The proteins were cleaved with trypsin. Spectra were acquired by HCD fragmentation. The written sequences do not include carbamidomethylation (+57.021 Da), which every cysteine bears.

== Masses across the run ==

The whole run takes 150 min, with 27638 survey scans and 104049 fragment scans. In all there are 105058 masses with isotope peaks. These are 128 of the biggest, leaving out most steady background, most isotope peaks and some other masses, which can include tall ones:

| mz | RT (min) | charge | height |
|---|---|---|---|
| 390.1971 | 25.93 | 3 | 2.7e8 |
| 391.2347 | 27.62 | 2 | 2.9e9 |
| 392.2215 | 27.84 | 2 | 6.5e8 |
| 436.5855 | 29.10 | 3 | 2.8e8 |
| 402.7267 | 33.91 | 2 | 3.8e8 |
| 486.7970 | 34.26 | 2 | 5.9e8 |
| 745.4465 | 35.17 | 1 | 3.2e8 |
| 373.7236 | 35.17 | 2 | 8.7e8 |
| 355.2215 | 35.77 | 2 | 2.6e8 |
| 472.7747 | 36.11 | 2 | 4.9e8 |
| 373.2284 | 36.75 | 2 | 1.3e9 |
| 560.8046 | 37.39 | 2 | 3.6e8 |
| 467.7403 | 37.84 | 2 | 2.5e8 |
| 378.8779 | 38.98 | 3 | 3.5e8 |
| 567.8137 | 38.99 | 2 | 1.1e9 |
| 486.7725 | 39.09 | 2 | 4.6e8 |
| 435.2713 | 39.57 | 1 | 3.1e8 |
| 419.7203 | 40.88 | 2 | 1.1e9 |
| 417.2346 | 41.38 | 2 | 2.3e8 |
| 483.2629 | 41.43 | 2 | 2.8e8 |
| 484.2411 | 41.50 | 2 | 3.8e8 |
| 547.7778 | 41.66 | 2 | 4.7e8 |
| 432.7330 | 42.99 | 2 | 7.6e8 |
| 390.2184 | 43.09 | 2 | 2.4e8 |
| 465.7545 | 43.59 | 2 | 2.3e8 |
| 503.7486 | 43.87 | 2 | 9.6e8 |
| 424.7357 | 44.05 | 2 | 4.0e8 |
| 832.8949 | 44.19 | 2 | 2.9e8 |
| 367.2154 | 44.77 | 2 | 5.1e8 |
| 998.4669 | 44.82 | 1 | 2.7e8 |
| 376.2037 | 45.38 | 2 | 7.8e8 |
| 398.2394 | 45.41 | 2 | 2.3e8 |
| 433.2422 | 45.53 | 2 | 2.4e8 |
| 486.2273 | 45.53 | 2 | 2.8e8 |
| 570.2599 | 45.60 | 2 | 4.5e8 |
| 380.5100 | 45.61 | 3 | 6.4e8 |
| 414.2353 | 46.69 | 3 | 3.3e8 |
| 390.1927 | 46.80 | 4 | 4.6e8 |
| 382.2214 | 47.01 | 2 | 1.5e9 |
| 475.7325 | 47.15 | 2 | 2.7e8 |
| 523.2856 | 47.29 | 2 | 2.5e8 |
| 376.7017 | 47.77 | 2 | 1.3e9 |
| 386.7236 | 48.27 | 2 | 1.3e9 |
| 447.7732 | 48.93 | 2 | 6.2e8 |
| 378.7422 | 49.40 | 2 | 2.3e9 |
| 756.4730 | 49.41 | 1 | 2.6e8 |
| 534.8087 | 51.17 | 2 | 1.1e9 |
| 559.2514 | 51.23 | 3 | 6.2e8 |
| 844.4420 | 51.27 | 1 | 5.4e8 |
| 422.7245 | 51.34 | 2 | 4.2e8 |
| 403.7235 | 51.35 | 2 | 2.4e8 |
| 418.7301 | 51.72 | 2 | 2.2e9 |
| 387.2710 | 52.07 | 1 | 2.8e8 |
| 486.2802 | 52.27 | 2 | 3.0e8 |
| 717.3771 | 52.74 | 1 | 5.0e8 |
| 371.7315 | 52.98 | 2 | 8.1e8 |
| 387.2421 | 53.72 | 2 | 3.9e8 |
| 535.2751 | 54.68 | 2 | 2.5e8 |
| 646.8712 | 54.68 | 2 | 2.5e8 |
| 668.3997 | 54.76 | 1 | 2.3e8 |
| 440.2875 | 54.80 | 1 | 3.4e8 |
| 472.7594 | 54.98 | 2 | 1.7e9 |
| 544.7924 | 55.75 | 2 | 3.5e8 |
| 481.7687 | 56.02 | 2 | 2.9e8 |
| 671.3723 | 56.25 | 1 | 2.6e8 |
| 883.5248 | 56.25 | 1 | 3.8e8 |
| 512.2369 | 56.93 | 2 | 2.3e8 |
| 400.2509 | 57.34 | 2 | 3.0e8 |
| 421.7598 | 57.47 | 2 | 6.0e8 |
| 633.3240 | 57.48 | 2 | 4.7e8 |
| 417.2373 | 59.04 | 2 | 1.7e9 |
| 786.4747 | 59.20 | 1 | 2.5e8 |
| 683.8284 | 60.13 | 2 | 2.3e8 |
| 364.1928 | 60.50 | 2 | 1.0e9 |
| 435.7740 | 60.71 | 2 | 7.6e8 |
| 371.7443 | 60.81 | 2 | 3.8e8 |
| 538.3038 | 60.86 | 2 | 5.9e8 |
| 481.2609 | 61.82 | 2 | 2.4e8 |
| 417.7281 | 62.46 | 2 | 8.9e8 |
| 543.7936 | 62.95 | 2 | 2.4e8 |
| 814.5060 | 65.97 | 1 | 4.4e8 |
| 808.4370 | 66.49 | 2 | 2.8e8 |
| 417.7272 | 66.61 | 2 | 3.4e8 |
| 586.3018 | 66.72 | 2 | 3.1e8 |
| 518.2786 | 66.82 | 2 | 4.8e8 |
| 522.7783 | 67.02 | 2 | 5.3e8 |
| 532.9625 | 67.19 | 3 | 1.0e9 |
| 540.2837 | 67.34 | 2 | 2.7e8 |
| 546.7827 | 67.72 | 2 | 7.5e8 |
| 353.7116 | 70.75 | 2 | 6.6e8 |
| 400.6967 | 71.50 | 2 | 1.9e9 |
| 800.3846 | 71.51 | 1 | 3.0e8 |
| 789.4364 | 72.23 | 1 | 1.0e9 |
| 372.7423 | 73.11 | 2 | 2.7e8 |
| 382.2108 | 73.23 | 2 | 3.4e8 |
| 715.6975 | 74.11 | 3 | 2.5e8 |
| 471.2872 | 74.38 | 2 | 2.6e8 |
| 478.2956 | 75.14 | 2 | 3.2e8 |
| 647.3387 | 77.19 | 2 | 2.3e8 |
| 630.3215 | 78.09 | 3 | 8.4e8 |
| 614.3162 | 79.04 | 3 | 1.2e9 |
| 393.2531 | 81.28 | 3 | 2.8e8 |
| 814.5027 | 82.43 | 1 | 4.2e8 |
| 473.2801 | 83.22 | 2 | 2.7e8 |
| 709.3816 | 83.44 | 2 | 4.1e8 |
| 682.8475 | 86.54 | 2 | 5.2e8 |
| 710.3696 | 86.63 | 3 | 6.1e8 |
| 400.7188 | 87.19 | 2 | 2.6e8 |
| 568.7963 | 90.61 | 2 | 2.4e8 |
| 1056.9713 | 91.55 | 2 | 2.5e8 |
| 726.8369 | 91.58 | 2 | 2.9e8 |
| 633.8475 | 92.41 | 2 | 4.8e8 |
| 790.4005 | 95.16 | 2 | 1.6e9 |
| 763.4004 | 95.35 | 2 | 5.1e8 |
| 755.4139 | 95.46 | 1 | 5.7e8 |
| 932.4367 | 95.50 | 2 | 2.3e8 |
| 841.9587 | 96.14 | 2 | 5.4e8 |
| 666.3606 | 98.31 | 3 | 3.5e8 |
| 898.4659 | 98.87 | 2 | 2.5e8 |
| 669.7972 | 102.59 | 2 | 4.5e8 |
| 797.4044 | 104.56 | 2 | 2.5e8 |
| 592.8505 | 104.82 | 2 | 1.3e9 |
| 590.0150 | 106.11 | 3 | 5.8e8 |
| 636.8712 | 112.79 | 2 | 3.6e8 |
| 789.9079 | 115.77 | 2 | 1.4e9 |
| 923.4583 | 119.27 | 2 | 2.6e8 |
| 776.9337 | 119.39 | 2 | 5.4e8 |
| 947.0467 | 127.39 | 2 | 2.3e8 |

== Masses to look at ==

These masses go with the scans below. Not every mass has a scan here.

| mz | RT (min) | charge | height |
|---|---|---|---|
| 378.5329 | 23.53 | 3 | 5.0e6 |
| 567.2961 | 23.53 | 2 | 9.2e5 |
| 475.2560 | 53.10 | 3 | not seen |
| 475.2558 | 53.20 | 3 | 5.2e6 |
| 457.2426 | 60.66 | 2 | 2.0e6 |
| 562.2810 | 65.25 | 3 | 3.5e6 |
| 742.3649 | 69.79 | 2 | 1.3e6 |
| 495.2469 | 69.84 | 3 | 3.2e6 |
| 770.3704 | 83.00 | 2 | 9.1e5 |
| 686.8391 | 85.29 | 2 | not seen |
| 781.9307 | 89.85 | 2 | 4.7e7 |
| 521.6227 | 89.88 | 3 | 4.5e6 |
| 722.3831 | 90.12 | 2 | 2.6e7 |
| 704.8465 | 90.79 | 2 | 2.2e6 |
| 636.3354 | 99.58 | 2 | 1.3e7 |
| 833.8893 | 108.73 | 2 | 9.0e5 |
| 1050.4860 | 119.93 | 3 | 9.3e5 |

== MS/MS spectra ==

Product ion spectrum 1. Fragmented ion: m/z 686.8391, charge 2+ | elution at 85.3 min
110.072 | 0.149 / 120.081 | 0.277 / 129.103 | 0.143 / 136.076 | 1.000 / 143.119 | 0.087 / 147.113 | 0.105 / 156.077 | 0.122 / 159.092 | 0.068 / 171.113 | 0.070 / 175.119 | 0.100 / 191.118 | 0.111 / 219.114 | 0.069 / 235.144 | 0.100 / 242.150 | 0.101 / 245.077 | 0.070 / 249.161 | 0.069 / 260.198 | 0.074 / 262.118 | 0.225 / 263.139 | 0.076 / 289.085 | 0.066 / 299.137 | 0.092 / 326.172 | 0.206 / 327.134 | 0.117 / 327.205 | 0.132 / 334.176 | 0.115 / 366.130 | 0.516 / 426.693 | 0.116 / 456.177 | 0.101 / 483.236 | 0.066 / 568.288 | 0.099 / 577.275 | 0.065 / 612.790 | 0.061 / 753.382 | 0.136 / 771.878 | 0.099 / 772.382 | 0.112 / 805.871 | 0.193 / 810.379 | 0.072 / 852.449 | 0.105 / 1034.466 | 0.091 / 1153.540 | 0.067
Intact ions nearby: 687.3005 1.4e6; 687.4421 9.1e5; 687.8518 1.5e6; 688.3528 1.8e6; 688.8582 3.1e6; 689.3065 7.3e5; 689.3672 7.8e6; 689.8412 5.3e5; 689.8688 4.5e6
Ranking:
  EDYLVYDTNIK: 0.99
Annotated peaks:
129.103,y1-18
136.076,immonium Y
147.113,y1
245.077,b2
260.198,y2
753.382,y6
852.449,y7

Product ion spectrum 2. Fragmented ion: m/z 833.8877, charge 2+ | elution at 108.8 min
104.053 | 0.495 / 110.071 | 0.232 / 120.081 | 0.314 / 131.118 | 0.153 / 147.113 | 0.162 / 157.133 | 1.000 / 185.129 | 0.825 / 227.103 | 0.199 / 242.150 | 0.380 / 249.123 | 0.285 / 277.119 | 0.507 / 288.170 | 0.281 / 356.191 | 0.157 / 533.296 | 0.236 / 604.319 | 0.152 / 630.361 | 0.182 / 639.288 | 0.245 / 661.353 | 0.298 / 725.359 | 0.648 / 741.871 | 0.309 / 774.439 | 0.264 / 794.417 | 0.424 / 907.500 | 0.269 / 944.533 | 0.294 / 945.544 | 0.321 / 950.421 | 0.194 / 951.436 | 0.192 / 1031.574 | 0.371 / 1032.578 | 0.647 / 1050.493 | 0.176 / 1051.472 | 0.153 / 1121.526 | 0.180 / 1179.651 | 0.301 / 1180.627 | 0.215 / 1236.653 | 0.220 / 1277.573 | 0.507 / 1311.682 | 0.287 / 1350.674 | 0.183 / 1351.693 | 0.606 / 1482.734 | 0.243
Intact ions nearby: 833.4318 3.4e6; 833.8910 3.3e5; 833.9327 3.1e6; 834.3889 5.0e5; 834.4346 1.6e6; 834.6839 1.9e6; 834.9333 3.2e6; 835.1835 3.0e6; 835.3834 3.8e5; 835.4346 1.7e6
Ranking:
  FELPEDELEEFNR: 0.90
Annotated peaks:
120.081,immonium F
249.123,a2
277.119,b2
639.288,y10(2+)
1051.472,y8
1277.573,y10

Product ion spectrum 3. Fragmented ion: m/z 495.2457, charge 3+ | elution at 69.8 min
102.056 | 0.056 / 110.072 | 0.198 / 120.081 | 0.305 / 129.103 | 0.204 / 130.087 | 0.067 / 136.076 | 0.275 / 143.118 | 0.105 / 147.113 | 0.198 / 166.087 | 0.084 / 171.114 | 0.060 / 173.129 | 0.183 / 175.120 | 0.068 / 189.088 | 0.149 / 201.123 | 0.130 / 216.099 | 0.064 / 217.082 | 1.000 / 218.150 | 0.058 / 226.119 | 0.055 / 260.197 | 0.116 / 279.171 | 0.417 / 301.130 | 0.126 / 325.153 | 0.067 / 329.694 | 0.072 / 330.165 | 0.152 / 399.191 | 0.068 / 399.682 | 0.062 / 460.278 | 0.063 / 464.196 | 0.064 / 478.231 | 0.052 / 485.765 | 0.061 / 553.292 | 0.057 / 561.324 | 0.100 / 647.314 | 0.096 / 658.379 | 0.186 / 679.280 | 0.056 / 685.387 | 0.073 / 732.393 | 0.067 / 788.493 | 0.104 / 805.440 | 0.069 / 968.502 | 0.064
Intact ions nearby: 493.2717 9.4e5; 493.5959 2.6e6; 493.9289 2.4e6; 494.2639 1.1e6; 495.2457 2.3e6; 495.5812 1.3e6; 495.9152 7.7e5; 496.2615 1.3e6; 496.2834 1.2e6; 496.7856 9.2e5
Ranking:
  TNYHYFPTAELK: 0.99
Annotated peaks:
102.056,immonium E
110.072,immonium H
120.081,immonium F
129.103,y1-18
130.087,y1-17
136.076,immonium Y
147.113,y1
216.099,b2
260.197,y2
329.694,y6(2+)
399.191,internal-PTAE
460.278,y4
464.196,internal-YHY
553.292,y9(2+)
561.324,y5
658.379,y6
679.280,b5
805.440,y7
968.502,y8

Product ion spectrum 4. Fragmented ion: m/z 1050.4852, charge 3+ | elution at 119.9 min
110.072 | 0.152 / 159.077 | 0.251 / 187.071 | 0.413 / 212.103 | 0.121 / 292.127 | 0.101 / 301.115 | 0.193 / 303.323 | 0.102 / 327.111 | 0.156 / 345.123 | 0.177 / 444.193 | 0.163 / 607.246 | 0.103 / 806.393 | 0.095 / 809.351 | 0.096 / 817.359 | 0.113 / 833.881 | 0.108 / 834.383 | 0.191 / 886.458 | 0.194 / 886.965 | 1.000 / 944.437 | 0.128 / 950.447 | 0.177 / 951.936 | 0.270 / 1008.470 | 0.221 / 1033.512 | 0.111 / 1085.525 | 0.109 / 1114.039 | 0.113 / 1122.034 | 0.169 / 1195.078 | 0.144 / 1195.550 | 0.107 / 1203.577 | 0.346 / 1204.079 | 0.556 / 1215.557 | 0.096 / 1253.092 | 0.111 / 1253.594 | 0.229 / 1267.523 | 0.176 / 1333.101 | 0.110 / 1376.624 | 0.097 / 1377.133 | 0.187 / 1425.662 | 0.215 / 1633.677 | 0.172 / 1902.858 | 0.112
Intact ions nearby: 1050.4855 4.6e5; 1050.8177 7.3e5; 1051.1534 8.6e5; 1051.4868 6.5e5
Ranking:
  GENPSCVYNLIGVITHQGANSESGHYQAF: 0.90
Annotated peaks:
110.072,immonium H
159.077,a2
187.071,b2
212.103,internal-NP
292.127,internal-YQ
301.115,b3
607.246,internal-PSCVY
809.351,y7
817.359,y15(2+)
951.936,y18(2+)
1008.470,y19(2+)
1122.034,y21(2+)
1195.078,y22-17(2+)
1203.577,y22(2+)
1204.079,y22(2+) iso1
1253.092,y23(2+)
1253.594,y23(2+) iso1
1267.523,y12
1333.101,y24(2+)
1376.624,y25(2+)
1377.133,y25(2+) iso1
1633.677,y15
1902.858,y18

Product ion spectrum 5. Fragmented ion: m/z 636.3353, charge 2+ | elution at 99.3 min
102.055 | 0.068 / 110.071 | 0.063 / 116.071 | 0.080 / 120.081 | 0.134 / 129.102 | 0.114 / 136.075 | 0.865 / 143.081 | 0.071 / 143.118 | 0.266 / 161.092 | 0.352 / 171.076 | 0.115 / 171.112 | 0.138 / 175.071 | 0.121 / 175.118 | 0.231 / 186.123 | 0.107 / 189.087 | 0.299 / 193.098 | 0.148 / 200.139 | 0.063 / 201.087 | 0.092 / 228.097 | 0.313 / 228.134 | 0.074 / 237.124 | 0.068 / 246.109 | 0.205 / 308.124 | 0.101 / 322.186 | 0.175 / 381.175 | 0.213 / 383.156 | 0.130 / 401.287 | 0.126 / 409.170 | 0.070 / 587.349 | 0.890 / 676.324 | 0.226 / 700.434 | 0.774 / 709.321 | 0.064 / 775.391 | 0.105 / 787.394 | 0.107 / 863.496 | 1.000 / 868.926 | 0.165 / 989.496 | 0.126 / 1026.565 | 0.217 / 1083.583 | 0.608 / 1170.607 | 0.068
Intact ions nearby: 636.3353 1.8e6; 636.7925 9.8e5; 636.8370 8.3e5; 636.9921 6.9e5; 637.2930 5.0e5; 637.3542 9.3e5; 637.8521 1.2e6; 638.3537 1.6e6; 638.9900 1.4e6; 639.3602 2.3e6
Ranking:
  TSGYYLGELLR: 0.99
Annotated peaks:
102.055,immonium E
136.075,immonium Y
143.118,internal-LG-28
161.092,a2
171.076,b2-18
171.112,internal-LG
175.118,y1
189.087,b2
228.097,b3-18
246.109,b3
308.124,internal-SGY
381.175,a4
401.287,y3
409.170,b4
587.349,y5
700.434,y6
863.496,y7
1026.565,y8
1083.583,y9
1170.607,y10

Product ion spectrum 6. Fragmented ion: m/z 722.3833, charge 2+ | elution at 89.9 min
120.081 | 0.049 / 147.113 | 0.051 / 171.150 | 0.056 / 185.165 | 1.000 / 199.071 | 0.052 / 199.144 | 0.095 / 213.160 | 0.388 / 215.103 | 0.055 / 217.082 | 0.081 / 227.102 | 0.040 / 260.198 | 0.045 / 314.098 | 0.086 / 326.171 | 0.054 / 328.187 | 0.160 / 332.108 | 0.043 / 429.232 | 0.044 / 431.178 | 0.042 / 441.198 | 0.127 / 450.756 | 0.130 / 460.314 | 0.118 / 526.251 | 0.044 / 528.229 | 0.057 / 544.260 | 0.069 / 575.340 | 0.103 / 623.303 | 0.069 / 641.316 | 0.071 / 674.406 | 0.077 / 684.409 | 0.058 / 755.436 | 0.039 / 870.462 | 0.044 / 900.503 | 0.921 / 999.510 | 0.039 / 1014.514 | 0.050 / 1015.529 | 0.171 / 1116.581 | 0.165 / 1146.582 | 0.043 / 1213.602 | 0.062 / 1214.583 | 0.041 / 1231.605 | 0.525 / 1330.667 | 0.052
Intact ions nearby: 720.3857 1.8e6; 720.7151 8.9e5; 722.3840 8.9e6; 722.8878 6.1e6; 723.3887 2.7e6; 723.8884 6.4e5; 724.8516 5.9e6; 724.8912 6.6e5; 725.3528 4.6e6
Ranking:
  LVDTDPEVDSIIK: 0.99
Annotated peaks:
147.113,y1
185.165,a2
199.071,internal-DT-18
213.160,b2
215.103,internal-VD
217.082,internal-DT
227.102,internal-PE
260.198,y2
314.098,internal-DTD-18
326.171,internal-PEV
328.187,b3
332.108,internal-DTD
429.232,b4
431.178,internal-VDTD
441.198,internal-DPEV
450.756,y8(2+)
460.314,y4
526.251,b5-18
528.229,internal-PEVDS
544.260,b5
575.340,y5
623.303,b6-18
641.316,b6
674.406,y6
900.503,y8
1015.529,y9
1116.581,y10
1213.602,y11-18
1214.583,y11-17
1231.605,y11
1330.667,y12

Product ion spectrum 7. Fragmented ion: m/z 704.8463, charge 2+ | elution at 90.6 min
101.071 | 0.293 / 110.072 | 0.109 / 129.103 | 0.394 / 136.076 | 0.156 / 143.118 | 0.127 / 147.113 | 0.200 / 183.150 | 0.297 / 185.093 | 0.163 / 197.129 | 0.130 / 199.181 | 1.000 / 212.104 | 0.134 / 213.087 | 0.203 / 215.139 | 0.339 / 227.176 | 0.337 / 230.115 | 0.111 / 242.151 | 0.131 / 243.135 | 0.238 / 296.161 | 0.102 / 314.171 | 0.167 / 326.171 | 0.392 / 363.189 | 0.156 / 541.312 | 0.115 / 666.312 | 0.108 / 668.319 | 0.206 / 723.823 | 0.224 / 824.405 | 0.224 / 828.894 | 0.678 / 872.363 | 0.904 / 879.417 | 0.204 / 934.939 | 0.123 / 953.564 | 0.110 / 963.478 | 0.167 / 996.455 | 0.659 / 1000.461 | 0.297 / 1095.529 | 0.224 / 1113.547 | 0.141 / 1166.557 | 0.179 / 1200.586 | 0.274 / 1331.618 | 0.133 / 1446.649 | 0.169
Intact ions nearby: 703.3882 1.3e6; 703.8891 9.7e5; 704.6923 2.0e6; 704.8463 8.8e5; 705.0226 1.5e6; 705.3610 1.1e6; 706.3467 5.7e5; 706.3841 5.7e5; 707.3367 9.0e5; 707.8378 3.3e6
Ranking:
  ELAVGDGVYWSGR: 0.90
Annotated peaks:
136.076,immonium Y
215.139,a2
243.135,b2
296.161,b3-18
314.171,b3
668.319,y5
824.405,y7
996.455,y9
1095.529,y10
1166.557,y11

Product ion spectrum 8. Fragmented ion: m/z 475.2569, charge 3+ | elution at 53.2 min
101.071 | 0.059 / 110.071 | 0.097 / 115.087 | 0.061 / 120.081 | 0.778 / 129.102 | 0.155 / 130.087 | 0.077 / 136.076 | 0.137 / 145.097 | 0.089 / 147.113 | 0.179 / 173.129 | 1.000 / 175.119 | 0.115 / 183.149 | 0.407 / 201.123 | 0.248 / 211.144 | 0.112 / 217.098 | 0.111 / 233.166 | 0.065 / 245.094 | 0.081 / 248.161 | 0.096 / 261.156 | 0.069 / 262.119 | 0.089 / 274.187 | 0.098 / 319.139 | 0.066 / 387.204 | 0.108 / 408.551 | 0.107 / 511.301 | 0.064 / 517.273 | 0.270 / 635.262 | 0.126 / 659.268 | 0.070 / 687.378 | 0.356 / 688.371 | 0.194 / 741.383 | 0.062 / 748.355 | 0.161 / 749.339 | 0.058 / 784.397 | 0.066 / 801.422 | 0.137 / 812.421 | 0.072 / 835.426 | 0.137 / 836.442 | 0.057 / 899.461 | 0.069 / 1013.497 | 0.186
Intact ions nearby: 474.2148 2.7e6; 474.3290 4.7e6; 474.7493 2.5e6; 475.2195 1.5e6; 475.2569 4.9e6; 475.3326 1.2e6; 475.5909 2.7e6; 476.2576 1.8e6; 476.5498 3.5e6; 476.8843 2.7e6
Ranking:
  SIPINSATEHLNK: 0.99
Annotated peaks:
110.071,immonium H
129.102,y1-18
130.087,y1-17
147.113,y1
173.129,a2
201.123,b2
261.156,y2
408.551,y11(3+)
511.301,y4
741.383,y6
812.421,y7
899.461,y8
1013.497,y9

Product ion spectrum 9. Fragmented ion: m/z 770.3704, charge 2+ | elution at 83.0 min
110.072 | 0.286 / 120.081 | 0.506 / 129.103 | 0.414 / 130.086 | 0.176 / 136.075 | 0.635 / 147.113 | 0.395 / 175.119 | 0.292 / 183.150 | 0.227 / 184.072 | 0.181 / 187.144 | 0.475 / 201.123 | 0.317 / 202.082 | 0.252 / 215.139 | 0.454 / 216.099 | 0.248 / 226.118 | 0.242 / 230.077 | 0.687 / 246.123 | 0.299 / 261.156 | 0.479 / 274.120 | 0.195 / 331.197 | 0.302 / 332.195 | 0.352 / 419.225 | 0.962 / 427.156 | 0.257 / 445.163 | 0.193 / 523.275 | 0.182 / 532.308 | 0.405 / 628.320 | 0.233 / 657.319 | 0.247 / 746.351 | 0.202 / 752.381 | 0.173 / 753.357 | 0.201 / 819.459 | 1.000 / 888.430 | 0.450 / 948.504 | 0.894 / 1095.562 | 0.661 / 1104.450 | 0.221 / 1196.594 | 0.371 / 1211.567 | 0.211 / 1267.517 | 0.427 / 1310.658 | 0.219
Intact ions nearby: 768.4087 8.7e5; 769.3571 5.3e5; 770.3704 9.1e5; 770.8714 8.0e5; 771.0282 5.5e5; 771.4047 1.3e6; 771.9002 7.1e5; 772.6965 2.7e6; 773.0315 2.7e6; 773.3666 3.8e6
Ranking:
  NDNTFESSLLSANK: 0.99
Annotated peaks:
120.081,immonium F
129.103,y1-18
130.086,y1-17
147.113,y1
201.123,internal-SL
202.082,a2
216.099,internal-NT
230.077,b2
261.156,y2
332.195,y3
419.225,y4
427.156,b4-18
445.163,b4
532.308,y5
819.459,y8
948.504,y9
1095.562,y10
1196.594,y11
1310.658,y12

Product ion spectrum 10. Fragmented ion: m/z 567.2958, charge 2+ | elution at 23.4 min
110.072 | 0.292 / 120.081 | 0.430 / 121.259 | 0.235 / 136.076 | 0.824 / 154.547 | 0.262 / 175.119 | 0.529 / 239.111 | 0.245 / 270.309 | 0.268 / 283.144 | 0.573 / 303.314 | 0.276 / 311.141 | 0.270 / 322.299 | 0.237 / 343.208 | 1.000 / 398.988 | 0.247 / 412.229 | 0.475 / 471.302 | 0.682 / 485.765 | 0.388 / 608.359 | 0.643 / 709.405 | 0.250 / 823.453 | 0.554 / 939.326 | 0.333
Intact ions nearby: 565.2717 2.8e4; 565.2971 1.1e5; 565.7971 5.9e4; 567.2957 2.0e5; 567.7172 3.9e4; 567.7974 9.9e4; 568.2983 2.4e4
Ranking:
  YFNTHKPAR: 0.99
Annotated peaks:
110.072,immonium H
120.081,immonium F
136.076,immonium Y
175.119,y1
239.111,internal-TH
283.144,a2
311.141,b2
343.208,y3
412.229,y7(2+)
471.302,y4
485.765,y8(2+)
608.359,y5
709.405,y6
823.453,y7

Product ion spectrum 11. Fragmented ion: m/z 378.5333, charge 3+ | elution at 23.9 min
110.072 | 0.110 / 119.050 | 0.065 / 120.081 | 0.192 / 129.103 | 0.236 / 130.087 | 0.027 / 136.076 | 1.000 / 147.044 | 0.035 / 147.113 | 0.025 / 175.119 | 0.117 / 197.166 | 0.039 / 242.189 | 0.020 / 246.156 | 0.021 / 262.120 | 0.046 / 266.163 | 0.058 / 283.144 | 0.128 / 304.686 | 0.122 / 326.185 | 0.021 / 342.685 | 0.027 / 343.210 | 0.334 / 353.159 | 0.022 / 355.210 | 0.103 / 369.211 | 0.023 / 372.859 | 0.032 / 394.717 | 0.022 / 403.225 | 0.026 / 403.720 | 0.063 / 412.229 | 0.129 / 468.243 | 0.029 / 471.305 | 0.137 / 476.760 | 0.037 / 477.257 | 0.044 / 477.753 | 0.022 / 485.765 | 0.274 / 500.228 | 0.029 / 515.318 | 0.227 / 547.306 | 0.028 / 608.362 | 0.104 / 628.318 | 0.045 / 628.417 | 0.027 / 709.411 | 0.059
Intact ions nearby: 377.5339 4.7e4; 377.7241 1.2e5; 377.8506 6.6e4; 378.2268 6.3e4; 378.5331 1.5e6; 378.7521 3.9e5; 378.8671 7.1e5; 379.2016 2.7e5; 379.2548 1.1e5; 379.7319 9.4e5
Same neutral mass as scan 10, at another charge and at about the same time. Recurring here: that scan's y1, y3, y4, y5, y6, y7(2+) and y8(2+).
Ranking:
  YFNTHKPAR: 0.99
Annotated peaks:
110.072,immonium H
120.081,immonium F
136.076,immonium Y
175.119,y1
246.156,y2
262.120,internal-FN
266.163,internal-HK
283.144,a2
304.686,y5(2+)
326.185,y3-17
343.210,y3
353.159,internal-NTH
355.210,y6(2+)
372.859,parent-17(3+)
403.225,y7-18(2+)
403.720,y7-17(2+)
412.229,y7(2+)
471.305,y4
476.760,y8-18(2+)
477.257,y8-18(2+) iso1
485.765,y8(2+)
500.228,internal-FNTH
608.362,y5
709.411,y6

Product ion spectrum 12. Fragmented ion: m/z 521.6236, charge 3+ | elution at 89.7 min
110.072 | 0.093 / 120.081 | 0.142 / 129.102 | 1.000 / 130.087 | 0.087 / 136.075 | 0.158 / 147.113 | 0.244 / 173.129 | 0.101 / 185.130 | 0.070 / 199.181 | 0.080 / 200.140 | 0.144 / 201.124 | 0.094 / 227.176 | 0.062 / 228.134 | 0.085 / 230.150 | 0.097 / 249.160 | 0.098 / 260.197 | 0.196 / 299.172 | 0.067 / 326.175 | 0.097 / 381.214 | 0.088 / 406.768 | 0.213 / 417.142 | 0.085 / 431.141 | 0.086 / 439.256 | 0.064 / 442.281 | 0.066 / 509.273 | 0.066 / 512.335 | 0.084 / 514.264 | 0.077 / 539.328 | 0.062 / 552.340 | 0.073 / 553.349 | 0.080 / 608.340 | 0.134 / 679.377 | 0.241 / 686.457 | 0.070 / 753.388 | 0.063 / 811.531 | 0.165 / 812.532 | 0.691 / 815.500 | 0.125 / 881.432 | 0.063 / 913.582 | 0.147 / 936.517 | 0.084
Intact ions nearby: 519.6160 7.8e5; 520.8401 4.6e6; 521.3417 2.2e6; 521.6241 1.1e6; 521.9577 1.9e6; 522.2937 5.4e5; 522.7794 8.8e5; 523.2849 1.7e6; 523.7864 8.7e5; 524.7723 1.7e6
Ranking:
  ISGAAGGLGSLAVQYAK: 0.99
Annotated peaks:
129.102,y1-18
130.087,y1-17
136.075,immonium Y
147.113,y1
173.129,a2
200.140,y2-18
201.124,b2
228.134,internal-GGL
230.150,a3
299.172,internal-AVQ
381.214,y3
509.273,y4
514.264,b7
608.340,y5
679.377,y6
753.388,b10-18
936.517,y9

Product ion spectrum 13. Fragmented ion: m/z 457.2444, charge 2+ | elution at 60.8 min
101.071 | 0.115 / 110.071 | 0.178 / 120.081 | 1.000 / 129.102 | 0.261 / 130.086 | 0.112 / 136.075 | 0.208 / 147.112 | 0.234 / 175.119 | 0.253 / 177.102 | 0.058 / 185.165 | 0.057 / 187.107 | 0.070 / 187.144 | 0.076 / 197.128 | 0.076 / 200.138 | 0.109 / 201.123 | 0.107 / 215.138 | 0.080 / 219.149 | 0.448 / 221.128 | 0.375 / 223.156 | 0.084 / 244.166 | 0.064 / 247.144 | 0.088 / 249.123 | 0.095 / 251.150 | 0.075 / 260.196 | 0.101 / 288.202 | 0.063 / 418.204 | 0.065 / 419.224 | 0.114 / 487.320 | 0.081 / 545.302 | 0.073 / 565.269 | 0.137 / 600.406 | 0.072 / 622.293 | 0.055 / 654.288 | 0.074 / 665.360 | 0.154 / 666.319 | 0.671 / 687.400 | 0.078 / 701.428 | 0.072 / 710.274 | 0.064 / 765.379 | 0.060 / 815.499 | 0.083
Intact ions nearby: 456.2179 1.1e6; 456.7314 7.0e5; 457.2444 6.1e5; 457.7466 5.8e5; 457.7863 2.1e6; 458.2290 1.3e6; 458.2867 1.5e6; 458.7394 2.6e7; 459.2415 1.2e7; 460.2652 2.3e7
Ranking:
  TFFVGGASK: 0.90
Annotated peaks:
120.081,immonium F
129.102,y1-18
130.086,y1-17
147.112,y1
221.128,a2
249.123,b2
419.224,y5
665.360,y7

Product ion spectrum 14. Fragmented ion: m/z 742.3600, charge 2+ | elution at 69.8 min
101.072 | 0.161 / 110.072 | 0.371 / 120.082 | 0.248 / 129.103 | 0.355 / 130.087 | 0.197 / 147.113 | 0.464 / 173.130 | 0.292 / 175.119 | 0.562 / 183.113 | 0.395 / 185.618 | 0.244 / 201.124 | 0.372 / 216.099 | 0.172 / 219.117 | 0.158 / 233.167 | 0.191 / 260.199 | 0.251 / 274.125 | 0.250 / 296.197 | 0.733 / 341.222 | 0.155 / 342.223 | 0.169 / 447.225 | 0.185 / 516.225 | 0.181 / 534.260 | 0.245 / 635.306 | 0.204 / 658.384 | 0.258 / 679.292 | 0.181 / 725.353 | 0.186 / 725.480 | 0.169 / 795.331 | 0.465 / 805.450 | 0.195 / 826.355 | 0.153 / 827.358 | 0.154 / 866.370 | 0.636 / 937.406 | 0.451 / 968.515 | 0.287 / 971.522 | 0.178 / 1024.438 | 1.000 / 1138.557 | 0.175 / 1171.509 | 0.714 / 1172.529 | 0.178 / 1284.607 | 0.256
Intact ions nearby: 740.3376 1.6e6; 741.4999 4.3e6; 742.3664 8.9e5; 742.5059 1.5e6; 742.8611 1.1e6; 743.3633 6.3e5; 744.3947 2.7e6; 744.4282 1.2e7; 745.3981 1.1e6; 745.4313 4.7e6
The same neutral mass as scan 3, at another charge and at about the same time. Recurring here: scan 3's b2, b5, y1, y2, y6, y7 and y8.
Ranking:
  TNYHYFPTAELK: 0.99
Annotated peaks:
110.072,immonium H
120.082,immonium F
129.103,y1-18
130.087,y1-17
147.113,y1
216.099,b2
260.199,y2
516.225,b4
658.384,y6
679.292,b5
805.450,y7
826.355,b6
827.358,b6 iso1
968.515,y8

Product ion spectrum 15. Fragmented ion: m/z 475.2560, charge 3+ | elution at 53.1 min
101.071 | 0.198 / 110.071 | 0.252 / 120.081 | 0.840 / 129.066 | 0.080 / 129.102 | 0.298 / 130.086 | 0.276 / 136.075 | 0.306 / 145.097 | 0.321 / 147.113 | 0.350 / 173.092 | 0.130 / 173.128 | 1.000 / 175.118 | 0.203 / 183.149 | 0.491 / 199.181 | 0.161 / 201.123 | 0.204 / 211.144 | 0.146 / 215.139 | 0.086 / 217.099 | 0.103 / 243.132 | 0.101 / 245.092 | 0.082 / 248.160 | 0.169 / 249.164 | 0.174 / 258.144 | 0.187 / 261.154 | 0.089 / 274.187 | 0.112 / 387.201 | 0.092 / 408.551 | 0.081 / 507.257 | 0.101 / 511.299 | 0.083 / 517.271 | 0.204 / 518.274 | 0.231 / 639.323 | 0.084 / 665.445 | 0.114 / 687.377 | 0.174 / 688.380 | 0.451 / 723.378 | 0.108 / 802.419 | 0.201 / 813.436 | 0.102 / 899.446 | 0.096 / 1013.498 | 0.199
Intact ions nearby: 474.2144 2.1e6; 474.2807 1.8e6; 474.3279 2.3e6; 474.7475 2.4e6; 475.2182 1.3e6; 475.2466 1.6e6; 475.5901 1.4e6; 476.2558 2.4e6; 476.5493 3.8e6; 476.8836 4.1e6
The same precursor as scan 8 and at about the same time. Recurring here: scan 8's b2, y1, y2, y4, y8, y9 and y11(3+).
Ranking:
  SIPINSATEHLNK: 0.99
Annotated peaks:
110.071,immonium H
129.102,y1-18
130.086,y1-17
147.113,y1
173.128,a2
201.123,b2
261.154,y2
408.551,y11(3+)
507.257,y9(2+)
511.299,y4
639.323,b12(2+)
723.378,y6-18
899.446,y8
1013.498,y9

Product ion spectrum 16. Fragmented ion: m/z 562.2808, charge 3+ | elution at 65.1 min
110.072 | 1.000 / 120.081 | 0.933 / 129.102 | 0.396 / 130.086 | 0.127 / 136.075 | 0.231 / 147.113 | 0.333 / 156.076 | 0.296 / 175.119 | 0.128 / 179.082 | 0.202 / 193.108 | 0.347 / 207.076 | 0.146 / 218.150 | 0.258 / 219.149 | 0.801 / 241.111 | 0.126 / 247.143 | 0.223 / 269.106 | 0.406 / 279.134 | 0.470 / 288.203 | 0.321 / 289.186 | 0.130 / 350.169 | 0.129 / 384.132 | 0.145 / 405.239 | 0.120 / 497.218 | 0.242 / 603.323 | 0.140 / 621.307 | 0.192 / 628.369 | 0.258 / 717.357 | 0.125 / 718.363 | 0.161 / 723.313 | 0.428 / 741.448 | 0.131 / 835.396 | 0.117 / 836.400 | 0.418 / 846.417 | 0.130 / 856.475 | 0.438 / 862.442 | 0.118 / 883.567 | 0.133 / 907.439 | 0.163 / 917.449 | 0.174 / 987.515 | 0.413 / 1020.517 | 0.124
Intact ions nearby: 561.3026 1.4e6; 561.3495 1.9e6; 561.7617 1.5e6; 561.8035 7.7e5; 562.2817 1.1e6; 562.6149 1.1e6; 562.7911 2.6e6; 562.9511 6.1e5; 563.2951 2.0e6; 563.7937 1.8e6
Ranking:
  FVTSTESAIQHINTH: 0.75
Annotated peaks:
110.072,immonium H
120.081,immonium F
156.076,y1
219.149,a2
247.143,b2
621.307,y5
862.442,y7
1020.517,y9

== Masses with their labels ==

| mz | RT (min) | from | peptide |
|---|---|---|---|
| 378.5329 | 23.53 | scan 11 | YFNTHKPAR |
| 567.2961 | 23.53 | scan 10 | YFNTHKPAR |
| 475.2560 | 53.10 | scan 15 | SIPINSATEHLNK |
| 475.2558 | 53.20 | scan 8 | SIPINSATEHLNK |
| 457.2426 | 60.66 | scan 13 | TFFVGGASK |
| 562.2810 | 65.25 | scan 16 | FVTSTESAIQHINTH (uncertain) |
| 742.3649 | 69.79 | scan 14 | TNYHYFPTAELK |
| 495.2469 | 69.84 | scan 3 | TNYHYFPTAELK |
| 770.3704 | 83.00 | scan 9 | NDNTFESSLLSANK |
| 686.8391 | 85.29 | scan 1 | EDYLVYDTNIK |
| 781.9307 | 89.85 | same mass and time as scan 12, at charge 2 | ISGAAGGLGSLAVQYAK |
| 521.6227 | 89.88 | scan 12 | ISGAAGGLGSLAVQYAK |
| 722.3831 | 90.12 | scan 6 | LVDTDPEVDSIIK |
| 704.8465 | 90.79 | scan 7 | ELAVGDGVYWSGR |
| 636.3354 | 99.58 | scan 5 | TSGYYLGELLR |
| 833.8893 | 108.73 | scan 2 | FELPEDELEEFNR |
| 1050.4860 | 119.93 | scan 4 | GENPSCVYNLIGVITHQGANSESGHYQAF |